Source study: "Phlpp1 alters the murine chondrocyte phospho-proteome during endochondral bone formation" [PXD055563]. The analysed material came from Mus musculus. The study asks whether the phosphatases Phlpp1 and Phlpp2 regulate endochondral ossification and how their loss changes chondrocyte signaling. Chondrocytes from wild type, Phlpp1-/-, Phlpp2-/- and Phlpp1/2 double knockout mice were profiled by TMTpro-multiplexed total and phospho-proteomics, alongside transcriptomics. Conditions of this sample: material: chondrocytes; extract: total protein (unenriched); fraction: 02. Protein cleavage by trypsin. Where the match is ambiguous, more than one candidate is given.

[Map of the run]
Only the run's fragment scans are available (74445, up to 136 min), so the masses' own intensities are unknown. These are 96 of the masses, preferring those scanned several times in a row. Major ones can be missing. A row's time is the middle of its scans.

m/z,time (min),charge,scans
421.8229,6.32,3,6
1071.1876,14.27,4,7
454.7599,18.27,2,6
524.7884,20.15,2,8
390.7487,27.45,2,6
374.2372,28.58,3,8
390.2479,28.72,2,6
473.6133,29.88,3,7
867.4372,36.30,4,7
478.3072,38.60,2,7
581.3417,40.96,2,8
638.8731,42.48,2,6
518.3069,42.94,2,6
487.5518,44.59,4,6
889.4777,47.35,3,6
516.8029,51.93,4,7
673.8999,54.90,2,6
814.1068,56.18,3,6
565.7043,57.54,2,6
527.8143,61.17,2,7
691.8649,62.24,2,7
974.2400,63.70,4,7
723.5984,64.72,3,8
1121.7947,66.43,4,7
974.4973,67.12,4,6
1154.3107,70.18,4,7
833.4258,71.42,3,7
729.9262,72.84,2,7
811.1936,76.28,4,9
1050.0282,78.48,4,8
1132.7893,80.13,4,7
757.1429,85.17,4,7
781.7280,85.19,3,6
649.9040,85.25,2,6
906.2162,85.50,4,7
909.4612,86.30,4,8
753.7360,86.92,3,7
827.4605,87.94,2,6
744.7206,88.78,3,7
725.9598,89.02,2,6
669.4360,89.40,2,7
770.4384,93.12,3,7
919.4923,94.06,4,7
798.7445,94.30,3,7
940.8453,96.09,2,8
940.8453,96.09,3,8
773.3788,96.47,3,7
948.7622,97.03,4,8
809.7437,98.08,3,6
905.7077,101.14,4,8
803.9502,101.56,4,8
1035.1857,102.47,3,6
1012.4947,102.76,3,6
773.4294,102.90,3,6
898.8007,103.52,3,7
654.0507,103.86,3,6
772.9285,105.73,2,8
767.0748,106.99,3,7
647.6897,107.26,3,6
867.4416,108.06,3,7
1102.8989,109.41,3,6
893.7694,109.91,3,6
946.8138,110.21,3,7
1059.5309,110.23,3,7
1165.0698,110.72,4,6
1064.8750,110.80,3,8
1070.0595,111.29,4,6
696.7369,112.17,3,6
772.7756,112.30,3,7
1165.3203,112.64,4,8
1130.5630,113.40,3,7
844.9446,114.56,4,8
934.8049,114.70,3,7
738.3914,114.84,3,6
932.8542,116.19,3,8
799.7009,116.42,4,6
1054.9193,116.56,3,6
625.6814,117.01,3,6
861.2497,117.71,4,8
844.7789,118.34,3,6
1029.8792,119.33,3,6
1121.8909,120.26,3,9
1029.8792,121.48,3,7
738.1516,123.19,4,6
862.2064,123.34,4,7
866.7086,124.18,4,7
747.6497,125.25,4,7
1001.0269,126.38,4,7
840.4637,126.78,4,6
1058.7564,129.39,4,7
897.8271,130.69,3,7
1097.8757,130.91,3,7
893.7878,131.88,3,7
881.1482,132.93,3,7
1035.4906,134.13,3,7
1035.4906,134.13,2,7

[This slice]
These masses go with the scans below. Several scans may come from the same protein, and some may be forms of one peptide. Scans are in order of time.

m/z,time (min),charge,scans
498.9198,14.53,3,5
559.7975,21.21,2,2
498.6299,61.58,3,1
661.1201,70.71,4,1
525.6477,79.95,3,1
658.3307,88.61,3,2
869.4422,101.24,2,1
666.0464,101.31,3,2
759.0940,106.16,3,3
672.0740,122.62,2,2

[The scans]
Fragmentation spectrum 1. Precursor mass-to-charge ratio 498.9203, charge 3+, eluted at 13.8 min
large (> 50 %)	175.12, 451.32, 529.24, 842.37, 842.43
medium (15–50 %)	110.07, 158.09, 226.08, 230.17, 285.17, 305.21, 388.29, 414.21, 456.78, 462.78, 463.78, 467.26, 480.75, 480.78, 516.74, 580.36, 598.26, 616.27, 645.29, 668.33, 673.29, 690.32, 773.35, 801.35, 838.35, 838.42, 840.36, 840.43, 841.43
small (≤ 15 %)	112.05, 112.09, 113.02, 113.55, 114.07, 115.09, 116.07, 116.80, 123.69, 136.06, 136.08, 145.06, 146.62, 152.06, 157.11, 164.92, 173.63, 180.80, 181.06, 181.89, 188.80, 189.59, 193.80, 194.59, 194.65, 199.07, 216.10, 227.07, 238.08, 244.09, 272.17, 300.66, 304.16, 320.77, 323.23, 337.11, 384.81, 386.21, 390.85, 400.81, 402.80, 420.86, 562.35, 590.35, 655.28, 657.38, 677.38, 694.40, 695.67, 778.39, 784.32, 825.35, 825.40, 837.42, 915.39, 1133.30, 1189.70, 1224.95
Top hit: RQEDSGQNEK(+304.21), probability 0.99
Identified fragments: 112.09 -> imm R-NH3, 285.17 -> b_2+, 305.21 -> whole tag, 386.21 -> a_3+, 414.21 -> b_3+, 451.32 -> y_1+, 529.24 -> b_4+, 562.35 -> y_2-H2O+, 580.36 -> y_2+, 598.26 -> b_5-H2O+, 616.27 -> b_5+, 645.29 -> a_6+, 655.28 -> b_6-H2O+, 673.29 -> b_6+, 677.38 -> y_3-NH3+, 694.40 -> y_3+, 773.35 -> a_7+, 784.32 -> b_7-NH3+, 801.35 -> b_7+, 915.39 -> b_8+

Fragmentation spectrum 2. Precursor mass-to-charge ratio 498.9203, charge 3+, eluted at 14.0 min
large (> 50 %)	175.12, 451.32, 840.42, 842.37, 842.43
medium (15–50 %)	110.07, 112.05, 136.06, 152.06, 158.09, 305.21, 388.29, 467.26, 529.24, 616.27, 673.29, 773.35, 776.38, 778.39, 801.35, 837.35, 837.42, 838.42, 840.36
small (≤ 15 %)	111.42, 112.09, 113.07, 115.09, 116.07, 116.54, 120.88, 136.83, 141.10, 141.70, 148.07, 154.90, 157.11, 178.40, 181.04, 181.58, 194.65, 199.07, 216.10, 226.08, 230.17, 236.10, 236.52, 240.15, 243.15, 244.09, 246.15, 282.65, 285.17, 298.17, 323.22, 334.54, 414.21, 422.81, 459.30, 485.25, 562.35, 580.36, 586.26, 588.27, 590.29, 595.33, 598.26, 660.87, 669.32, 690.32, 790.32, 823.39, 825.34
The same precursor as scan 1 and at about the same time. Recurring here: scan 1's b_2+, b_3+, b_4+, b_5+, b_6+, b_7+, y_1+ and y_2+.
Top hit: RQEDSGQNEK(+304.21), probability 0.99
Identified fragments: 112.09 -> imm R-NH3, 285.17 -> b_2+, 305.21 -> whole tag, 414.21 -> b_3+, 451.32 -> y_1+, 529.24 -> b_4+, 562.35 -> y_2-H2O+, 580.36 -> y_2+, 588.27 -> a_5+, 598.26 -> b_5-H2O+, 616.27 -> b_5+, 673.29 -> b_6+, 773.35 -> a_7+, 801.35 -> b_7+

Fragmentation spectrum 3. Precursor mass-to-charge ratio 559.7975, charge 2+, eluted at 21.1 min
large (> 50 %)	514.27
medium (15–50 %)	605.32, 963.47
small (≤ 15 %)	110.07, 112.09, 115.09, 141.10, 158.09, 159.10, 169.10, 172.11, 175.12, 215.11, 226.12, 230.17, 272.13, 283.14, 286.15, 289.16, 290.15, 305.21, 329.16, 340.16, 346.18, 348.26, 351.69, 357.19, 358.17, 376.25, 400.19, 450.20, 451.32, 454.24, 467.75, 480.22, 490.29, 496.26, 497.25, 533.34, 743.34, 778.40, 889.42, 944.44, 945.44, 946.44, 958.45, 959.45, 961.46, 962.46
Top hit: (+304.21)-AGGDPAGGGR, probability 0.99
Identified fragments: 112.09 -> imm R-NH3, 141.10 -> PA-CO internal, 158.09 -> y_1-NH3+, 169.10 -> PA internal, 175.12 -> y_1+, 215.11 -> y_2-NH3+, 226.12 -> PAG internal, 272.13 -> y_3-NH3+, 283.14 -> PAGG internal, 289.16 -> y_3+, 305.21 -> whole tag, 329.16 -> y_4-NH3+, 340.16 -> PAGGG internal, 346.18 -> y_4+, 348.26 -> a_1+, 376.25 -> b_1+, 400.19 -> y_5-NH3+, 490.29 -> b_3+, 497.25 -> y_6-NH3+, 514.27 -> y_6+, 605.32 -> b_4+, 743.34 -> y_9+

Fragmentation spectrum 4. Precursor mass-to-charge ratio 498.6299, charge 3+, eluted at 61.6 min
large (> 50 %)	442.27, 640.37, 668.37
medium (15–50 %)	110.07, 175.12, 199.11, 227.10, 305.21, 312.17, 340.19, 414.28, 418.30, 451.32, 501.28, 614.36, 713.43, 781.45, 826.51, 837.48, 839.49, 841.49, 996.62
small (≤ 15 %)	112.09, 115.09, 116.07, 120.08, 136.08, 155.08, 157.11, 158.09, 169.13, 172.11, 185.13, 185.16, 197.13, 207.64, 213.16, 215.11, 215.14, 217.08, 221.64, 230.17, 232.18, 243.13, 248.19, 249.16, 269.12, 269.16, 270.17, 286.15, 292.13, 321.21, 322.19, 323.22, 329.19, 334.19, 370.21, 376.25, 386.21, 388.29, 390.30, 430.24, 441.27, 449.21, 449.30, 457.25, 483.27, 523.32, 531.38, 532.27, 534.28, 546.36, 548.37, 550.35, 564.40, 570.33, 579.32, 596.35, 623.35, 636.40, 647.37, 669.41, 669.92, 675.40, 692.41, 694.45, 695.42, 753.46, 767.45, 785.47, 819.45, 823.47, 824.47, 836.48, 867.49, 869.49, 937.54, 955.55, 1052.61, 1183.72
Top hit: (+304.21)-HPEIVIATPGR, probability 0.99
Identified fragments: 110.07 -> imm H, 112.09 -> imm R-NH3, 155.08 -> PG internal, 157.11 -> y_1-H2O+, 158.09 -> y_1-NH3+, 175.12 -> y_1+, 185.13 -> IA internal, 185.16 -> IV-CO internal, 199.11 -> TP internal, 213.16 -> IV internal, 215.11 -> y_2-NH3+, 215.14 -> EI-CO internal, 221.64 -> b_1++, 227.10 -> PE internal, 243.13 -> EI internal, 270.17 -> b_2++, 305.21 -> whole tag, 312.17 -> y_3-NH3+, 329.19 -> y_3+, 340.19 -> PEI internal, 414.28 -> a_1+, 430.24 -> y_4+, 442.27 -> b_1+, 483.27 -> y_5-H2O+, 501.28 -> y_5+, 596.35 -> y_6-H2O+, 614.36 -> y_6+, 640.37 -> a_3+, 668.37 -> b_3+, 695.42 -> y_7-H2O+, 713.43 -> y_7+, 753.46 -> a_4+, 781.45 -> b_4+, 826.51 -> y_8+, 937.54 -> y_9-H2O+, 955.55 -> y_9+, 1052.61 -> y_10+

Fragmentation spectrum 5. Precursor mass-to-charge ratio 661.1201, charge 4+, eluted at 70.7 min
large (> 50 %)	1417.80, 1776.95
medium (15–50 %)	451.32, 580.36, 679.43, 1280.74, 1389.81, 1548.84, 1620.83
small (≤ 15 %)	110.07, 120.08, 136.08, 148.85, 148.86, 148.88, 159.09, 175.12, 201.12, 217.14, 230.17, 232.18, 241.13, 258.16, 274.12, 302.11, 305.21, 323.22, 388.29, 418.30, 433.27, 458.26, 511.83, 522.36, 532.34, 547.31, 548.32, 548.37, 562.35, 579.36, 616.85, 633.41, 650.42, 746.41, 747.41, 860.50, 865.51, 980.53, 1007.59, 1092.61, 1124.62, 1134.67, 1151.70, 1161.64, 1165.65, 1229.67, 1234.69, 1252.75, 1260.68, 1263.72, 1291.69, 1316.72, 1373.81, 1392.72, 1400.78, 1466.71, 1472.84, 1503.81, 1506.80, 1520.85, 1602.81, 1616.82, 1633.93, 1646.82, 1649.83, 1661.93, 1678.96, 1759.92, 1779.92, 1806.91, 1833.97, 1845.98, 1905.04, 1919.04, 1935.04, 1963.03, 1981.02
Top hit: (+304.21)-RK(+304.21)EEEHMIDWVEK(+304.21), probability 0.99
Identified fragments: 110.07 -> imm H, 159.09 -> imm W, 274.12 -> DW-CO internal, 302.11 -> DW internal, 305.21 -> whole tag, 451.32 -> y_1+, 511.83 -> b_3++, 547.31 -> y_6++, 562.35 -> y_2-H2O+, 580.36 -> y_2+, 679.43 -> y_3+, 865.51 -> y_4+, 980.53 -> y_5+, 1134.67 -> b_4-NH3+, 1151.70 -> b_4+, 1252.75 -> a_5+, 1263.72 -> b_5-NH3+, 1280.74 -> b_5+, 1389.81 -> a_6+, 1400.78 -> b_6-NH3+, 1417.80 -> b_6+, 1520.85 -> a_7+, 1548.84 -> b_7+, 1633.93 -> a_8+, 1661.93 -> b_8+, 1759.92 -> b_9-NH3+, 1776.95 -> b_9+, 1935.04 -> a_10+, 1963.03 -> b_10+

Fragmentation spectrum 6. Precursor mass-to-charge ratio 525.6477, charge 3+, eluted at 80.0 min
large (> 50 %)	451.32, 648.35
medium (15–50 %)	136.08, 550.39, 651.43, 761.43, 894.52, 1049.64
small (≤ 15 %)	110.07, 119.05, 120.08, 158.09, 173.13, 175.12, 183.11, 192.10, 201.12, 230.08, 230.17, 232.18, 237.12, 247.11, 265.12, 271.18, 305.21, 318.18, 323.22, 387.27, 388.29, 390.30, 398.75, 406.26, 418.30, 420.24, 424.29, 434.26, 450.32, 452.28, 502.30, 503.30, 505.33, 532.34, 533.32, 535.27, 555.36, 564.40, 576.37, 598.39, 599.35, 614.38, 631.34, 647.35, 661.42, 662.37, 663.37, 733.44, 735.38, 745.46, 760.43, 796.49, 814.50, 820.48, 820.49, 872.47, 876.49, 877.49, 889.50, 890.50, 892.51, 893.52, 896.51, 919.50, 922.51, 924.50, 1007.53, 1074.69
Top hit: (+304.21)-EVDIYTVK(+304.21), probability 0.99
Identified fragments: 136.08 -> imm Y, 173.13 -> TV-CO internal, 183.11 -> TV-H2O internal, 201.12 -> TV internal, 237.12 -> YT-CO internal, 247.11 -> YT-H2O internal, 265.12 -> YT internal, 305.21 -> whole tag, 398.75 -> y_4-H2O++, 406.26 -> a_1+, 434.26 -> b_1+, 451.32 -> y_1+, 505.33 -> a_2+, 533.32 -> b_2+, 550.39 -> y_2+, 648.35 -> b_3+, 651.43 -> y_3+, 733.44 -> a_4+, 761.43 -> b_4+, 796.49 -> y_4-H2O+, 814.50 -> y_4+, 896.51 -> a_5+, 924.50 -> b_5+, 1007.53 -> b_6-H2O+

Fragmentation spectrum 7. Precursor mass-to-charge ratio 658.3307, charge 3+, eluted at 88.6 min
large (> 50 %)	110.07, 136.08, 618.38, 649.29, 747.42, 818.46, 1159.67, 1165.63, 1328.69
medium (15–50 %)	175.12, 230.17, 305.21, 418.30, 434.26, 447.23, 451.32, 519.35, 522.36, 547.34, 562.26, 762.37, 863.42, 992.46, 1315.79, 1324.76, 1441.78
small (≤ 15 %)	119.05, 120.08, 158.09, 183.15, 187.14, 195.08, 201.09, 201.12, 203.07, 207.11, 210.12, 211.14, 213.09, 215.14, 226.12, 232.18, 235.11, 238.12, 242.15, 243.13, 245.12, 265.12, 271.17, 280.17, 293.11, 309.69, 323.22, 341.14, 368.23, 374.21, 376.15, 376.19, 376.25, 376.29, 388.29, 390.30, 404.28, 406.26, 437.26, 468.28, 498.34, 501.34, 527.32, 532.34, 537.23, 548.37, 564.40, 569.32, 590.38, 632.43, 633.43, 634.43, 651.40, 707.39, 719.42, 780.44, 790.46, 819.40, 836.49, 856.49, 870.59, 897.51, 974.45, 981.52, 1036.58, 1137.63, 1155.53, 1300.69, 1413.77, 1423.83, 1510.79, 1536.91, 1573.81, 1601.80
Top hit: (+304.21)-EIAEAYETLSDANSR, probability 0.99
Identified fragments: 136.08 -> imm Y, 158.09 -> y_1-NH3+, 175.12 -> y_1+, 187.14 -> TL-CO internal, 201.09 -> AE internal, 201.12 -> LS internal, 203.07 -> SD internal, 207.11 -> AY-CO internal, 215.14 -> TL internal, 235.11 -> AY internal, 245.12 -> y_2-NH3+, 265.12 -> YE-CO internal, 293.11 -> YE internal, 305.21 -> whole tag, 376.19 -> y_3+, 406.26 -> a_1+, 434.26 -> b_1+, 447.23 -> y_4+, 519.35 -> a_2+, 547.34 -> b_2+, 562.26 -> y_5+, 590.38 -> a_3+, 618.38 -> b_3+, 649.29 -> y_6+, 719.42 -> a_4+, 747.42 -> b_4+, 762.37 -> y_7+, 790.46 -> a_5+, 818.46 -> b_5+, 863.42 -> y_8+, 974.45 -> y_9-H2O+, 981.52 -> b_6+, 992.46 -> y_9+, 1155.53 -> y_10+

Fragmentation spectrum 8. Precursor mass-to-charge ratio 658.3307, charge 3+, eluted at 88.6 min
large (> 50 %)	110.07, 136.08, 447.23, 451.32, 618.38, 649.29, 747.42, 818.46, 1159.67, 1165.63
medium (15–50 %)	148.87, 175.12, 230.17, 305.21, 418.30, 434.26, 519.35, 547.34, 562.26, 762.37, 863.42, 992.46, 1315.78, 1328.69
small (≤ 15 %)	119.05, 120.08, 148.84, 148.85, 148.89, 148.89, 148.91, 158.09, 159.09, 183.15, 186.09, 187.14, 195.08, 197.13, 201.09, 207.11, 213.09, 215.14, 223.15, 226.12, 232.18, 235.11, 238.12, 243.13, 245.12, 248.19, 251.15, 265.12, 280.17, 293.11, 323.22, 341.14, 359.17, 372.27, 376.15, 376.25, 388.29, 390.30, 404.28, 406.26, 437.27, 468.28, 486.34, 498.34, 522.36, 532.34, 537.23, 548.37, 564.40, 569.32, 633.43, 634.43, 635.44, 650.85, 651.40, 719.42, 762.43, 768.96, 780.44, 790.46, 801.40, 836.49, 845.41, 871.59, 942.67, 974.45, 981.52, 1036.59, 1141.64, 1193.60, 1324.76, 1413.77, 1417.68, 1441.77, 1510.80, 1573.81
Same precursor as scan 7 and at about the same time. Shared peaks include scan 7's b_6+, y_1+, y_4+, y_5+, y_6+, y_7+, y_8+ and y_9+.
Top hit: (+304.21)-EIAEAYETLSDANSR, probability 0.99
Identified fragments: 136.08 -> imm Y, 158.09 -> y_1-NH3+, 175.12 -> y_1+, 186.09 -> AN internal, 187.14 -> TL-CO internal, 197.13 -> TL-H2O internal, 201.09 -> AE internal, 207.11 -> AY-CO internal, 215.14 -> TL internal, 235.11 -> AY internal, 245.12 -> y_2-NH3+, 265.12 -> YE-CO internal, 293.11 -> YE internal, 305.21 -> whole tag, 359.17 -> y_3-NH3+, 406.26 -> a_1+, 434.26 -> b_1+, 447.23 -> y_4+, 519.35 -> a_2+, 547.34 -> b_2+, 562.26 -> y_5+, 618.38 -> b_3+, 649.29 -> y_6+, 719.42 -> a_4+, 747.42 -> b_4+, 762.37 -> y_7+, 790.46 -> a_5+, 818.46 -> b_5+, 845.41 -> y_8-H2O+, 863.42 -> y_8+, 974.45 -> y_9-H2O+, 981.52 -> b_6+, 992.46 -> y_9+, 1193.60 -> b_8-H2O+

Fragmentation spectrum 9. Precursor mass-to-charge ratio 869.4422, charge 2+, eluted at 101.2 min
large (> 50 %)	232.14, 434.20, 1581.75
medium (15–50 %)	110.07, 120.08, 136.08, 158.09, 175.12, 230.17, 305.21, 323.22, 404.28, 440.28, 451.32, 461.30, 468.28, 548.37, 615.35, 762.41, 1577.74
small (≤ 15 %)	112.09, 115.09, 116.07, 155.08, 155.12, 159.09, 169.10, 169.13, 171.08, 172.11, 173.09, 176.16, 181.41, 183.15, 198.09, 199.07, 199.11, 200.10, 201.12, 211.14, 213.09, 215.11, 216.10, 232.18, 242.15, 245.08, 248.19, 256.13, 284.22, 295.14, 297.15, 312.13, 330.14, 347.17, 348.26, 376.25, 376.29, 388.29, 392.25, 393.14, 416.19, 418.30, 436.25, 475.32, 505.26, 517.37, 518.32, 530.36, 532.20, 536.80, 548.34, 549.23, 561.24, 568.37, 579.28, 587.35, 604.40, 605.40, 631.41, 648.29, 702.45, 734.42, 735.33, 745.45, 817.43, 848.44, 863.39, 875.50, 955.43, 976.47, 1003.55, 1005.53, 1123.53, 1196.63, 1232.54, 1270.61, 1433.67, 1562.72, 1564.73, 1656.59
Top hit: (+304.21)-YFFLQSVDSDGR, probability 0.99
Identified fragments: 112.09 -> imm R-NH3, 120.08 -> imm F, 136.08 -> imm Y, 158.09 -> y_1-NH3+, 175.12 -> y_1+, 215.11 -> y_2-NH3+, 232.14 -> y_2+, 305.21 -> whole tag, 330.14 -> y_3-NH3+, 347.17 -> y_3+, 416.19 -> y_4-H2O+, 434.20 -> y_4+, 440.28 -> a_1+, 468.28 -> b_1+, 532.20 -> y_5-NH3+, 549.23 -> y_5+, 587.35 -> a_2+, 615.35 -> b_2+, 648.29 -> y_6+, 734.42 -> a_3+, 735.33 -> y_7+, 762.41 -> b_3+, 863.39 -> y_8+, 875.50 -> b_4+, 976.47 -> y_9+, 1003.55 -> b_5+, 1123.53 -> y_10+, 1270.61 -> y_11+

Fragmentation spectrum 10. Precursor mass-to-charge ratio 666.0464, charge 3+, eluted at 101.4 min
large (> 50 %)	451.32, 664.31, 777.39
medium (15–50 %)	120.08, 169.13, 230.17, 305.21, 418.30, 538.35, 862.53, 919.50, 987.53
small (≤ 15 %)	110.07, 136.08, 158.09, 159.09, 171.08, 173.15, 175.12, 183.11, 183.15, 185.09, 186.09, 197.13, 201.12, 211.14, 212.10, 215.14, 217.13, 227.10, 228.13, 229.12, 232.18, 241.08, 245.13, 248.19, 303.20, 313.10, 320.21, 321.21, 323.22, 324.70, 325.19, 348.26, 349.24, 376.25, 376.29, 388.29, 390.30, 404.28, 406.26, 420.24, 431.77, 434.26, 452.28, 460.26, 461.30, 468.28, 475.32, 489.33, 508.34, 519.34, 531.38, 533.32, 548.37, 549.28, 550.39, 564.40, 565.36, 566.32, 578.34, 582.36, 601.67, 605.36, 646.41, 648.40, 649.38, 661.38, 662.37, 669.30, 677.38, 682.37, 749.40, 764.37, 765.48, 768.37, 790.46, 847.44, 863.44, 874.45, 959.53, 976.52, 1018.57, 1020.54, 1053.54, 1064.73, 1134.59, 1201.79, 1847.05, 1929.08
Top hit: (+304.21)-DEDIPLFPVQSK(+304.21), probability 0.99
Identified fragments: 120.08 -> imm F, 169.13 -> PV-CO internal, 183.15 -> IP-CO internal, 197.13 -> PV internal, 201.12 -> DI-CO internal, 211.14 -> IP internal, 217.13 -> FP-CO internal, 228.13 -> VQ internal, 229.12 -> DI internal, 245.13 -> FP internal, 305.21 -> whole tag, 324.70 -> y_3-H2O++, 325.19 -> PVQ internal, 420.24 -> b_1+, 431.77 -> y_5++, 451.32 -> y_1+, 538.35 -> y_2+, 549.28 -> b_2+, 648.40 -> y_3-H2O+, 649.38 -> y_3-NH3+, 664.31 -> b_3+, 749.40 -> a_4+, 765.48 -> y_4+, 777.39 -> b_4+, 862.53 -> y_5+, 874.45 -> b_5+, 959.53 -> a_6+, 987.53 -> b_6+, 1134.59 -> b_7+

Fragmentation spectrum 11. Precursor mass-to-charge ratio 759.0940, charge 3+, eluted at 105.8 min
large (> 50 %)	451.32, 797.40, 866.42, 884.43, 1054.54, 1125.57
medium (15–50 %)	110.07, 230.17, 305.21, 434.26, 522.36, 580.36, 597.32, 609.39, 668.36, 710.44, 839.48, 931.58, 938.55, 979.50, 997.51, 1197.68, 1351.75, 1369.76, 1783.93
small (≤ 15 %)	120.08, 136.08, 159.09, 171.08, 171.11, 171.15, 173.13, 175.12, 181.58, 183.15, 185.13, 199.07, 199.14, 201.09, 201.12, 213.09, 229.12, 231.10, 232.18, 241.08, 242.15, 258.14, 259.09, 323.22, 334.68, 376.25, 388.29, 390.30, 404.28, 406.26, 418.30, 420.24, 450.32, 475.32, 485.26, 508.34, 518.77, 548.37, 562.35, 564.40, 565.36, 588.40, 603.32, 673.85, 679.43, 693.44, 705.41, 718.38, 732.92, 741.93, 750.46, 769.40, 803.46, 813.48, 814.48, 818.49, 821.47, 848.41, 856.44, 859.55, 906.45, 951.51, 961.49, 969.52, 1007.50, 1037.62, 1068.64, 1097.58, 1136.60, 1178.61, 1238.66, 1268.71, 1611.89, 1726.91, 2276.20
Top hit: (+304.21)-EYAESIGAIVVETSAK(+304.21), probability 0.99
Identified fragments: 136.08 -> imm Y, 171.11 -> IG internal, 171.15 -> VV-CO internal, 173.13 -> SI-CO internal, 185.13 -> AI internal, 199.14 -> VV internal, 201.09 -> AE internal, 201.12 -> SI internal, 213.09 -> ET-H2O internal, 229.12 -> VE internal, 231.10 -> ET internal, 242.15 -> IGA internal, 258.14 -> SIG internal, 305.21 -> whole tag, 406.26 -> a_1+, 420.24 -> y_5++, 434.26 -> b_1+, 451.32 -> y_1+, 522.36 -> y_2+, 597.32 -> b_2+, 609.39 -> y_3+, 668.36 -> b_3+, 710.44 -> y_4+, 769.40 -> a_4+, 797.40 -> b_4+, 821.47 -> y_5-H2O+, 839.48 -> y_5+, 856.44 -> a_5+, 866.42 -> b_5-H2O+, 884.43 -> b_5+, 938.55 -> y_6+, 969.52 -> a_6+, 979.50 -> b_6-H2O+, 997.51 -> b_6+, 1037.62 -> y_7+, 1054.54 -> b_7+, 1097.58 -> a_8+, 1125.57 -> b_8+, 1238.66 -> b_9+
Probably mixed in: (+304.21)-DATLLIHEATLEDGLEEEAVEK(+304.21) [z=4] - 580.36 -> y_2+, 679.43 -> y_3+, 705.41 -> b_4+, 750.46 -> y_4+, 818.49 -> b_5+, 931.58 -> b_6+, 1068.64 -> b_7+, 1197.68 -> b_8+, 1268.71 -> b_9+, 1369.76 -> b_10+, 1611.89 -> b_12+, 1726.91 -> b_13+, 1783.93 -> b_14+

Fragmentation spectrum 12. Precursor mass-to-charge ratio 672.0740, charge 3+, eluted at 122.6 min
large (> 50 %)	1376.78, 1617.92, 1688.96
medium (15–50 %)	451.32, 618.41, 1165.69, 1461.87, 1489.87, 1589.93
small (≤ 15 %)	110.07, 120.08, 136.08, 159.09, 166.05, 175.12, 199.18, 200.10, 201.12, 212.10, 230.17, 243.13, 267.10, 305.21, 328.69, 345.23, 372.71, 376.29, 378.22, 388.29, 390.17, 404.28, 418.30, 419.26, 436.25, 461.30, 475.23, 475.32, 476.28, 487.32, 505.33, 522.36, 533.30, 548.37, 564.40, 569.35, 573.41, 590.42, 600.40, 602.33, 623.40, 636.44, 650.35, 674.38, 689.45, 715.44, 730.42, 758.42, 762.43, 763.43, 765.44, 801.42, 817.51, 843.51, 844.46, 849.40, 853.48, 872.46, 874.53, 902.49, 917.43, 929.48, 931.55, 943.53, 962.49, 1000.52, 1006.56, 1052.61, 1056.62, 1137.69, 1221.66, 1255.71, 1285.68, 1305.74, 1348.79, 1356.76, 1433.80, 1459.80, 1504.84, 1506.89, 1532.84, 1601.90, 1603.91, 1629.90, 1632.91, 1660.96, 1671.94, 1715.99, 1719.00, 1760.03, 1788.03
Top hit: not identified

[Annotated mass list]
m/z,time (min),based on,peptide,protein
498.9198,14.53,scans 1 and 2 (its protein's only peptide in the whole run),RQEDSGQNEK(+304.21),Coil (rests on one peptide)
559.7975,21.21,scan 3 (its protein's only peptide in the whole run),(+304.21)-AGGDPAGGGR,Mcm3ap (rests on one peptide)
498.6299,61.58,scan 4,(+304.21)-HPEIVIATPGR,Ddx24
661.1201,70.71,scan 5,(+304.21)-RK(+304.21)EEEHMIDWVEK(+304.21),Atp5pb
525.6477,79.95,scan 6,(+304.21)-EVDIYTVK(+304.21),Prmt1 (or a close relative)
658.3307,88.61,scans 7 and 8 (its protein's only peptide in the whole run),(+304.21)-EIAEAYETLSDANSR,Dnajb9 (rests on one peptide)
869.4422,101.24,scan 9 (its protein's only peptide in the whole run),(+304.21)-YFFLQSVDSDGR,Poglut3 (rests on one peptide)
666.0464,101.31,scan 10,(+304.21)-DEDIPLFPVQSK(+304.21),Ddx24
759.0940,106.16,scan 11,(+304.21)-EYAESIGAIVVETSAK(+304.21),Rab31
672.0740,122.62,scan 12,no label,-

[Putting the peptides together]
- Scans 4 and 10: 2 peptides of ATP-dependent RNA helicase DDX24 (Ddx24, Q9ESV0). These scans cover residues 437-447 and 709-720 of its 857 residues.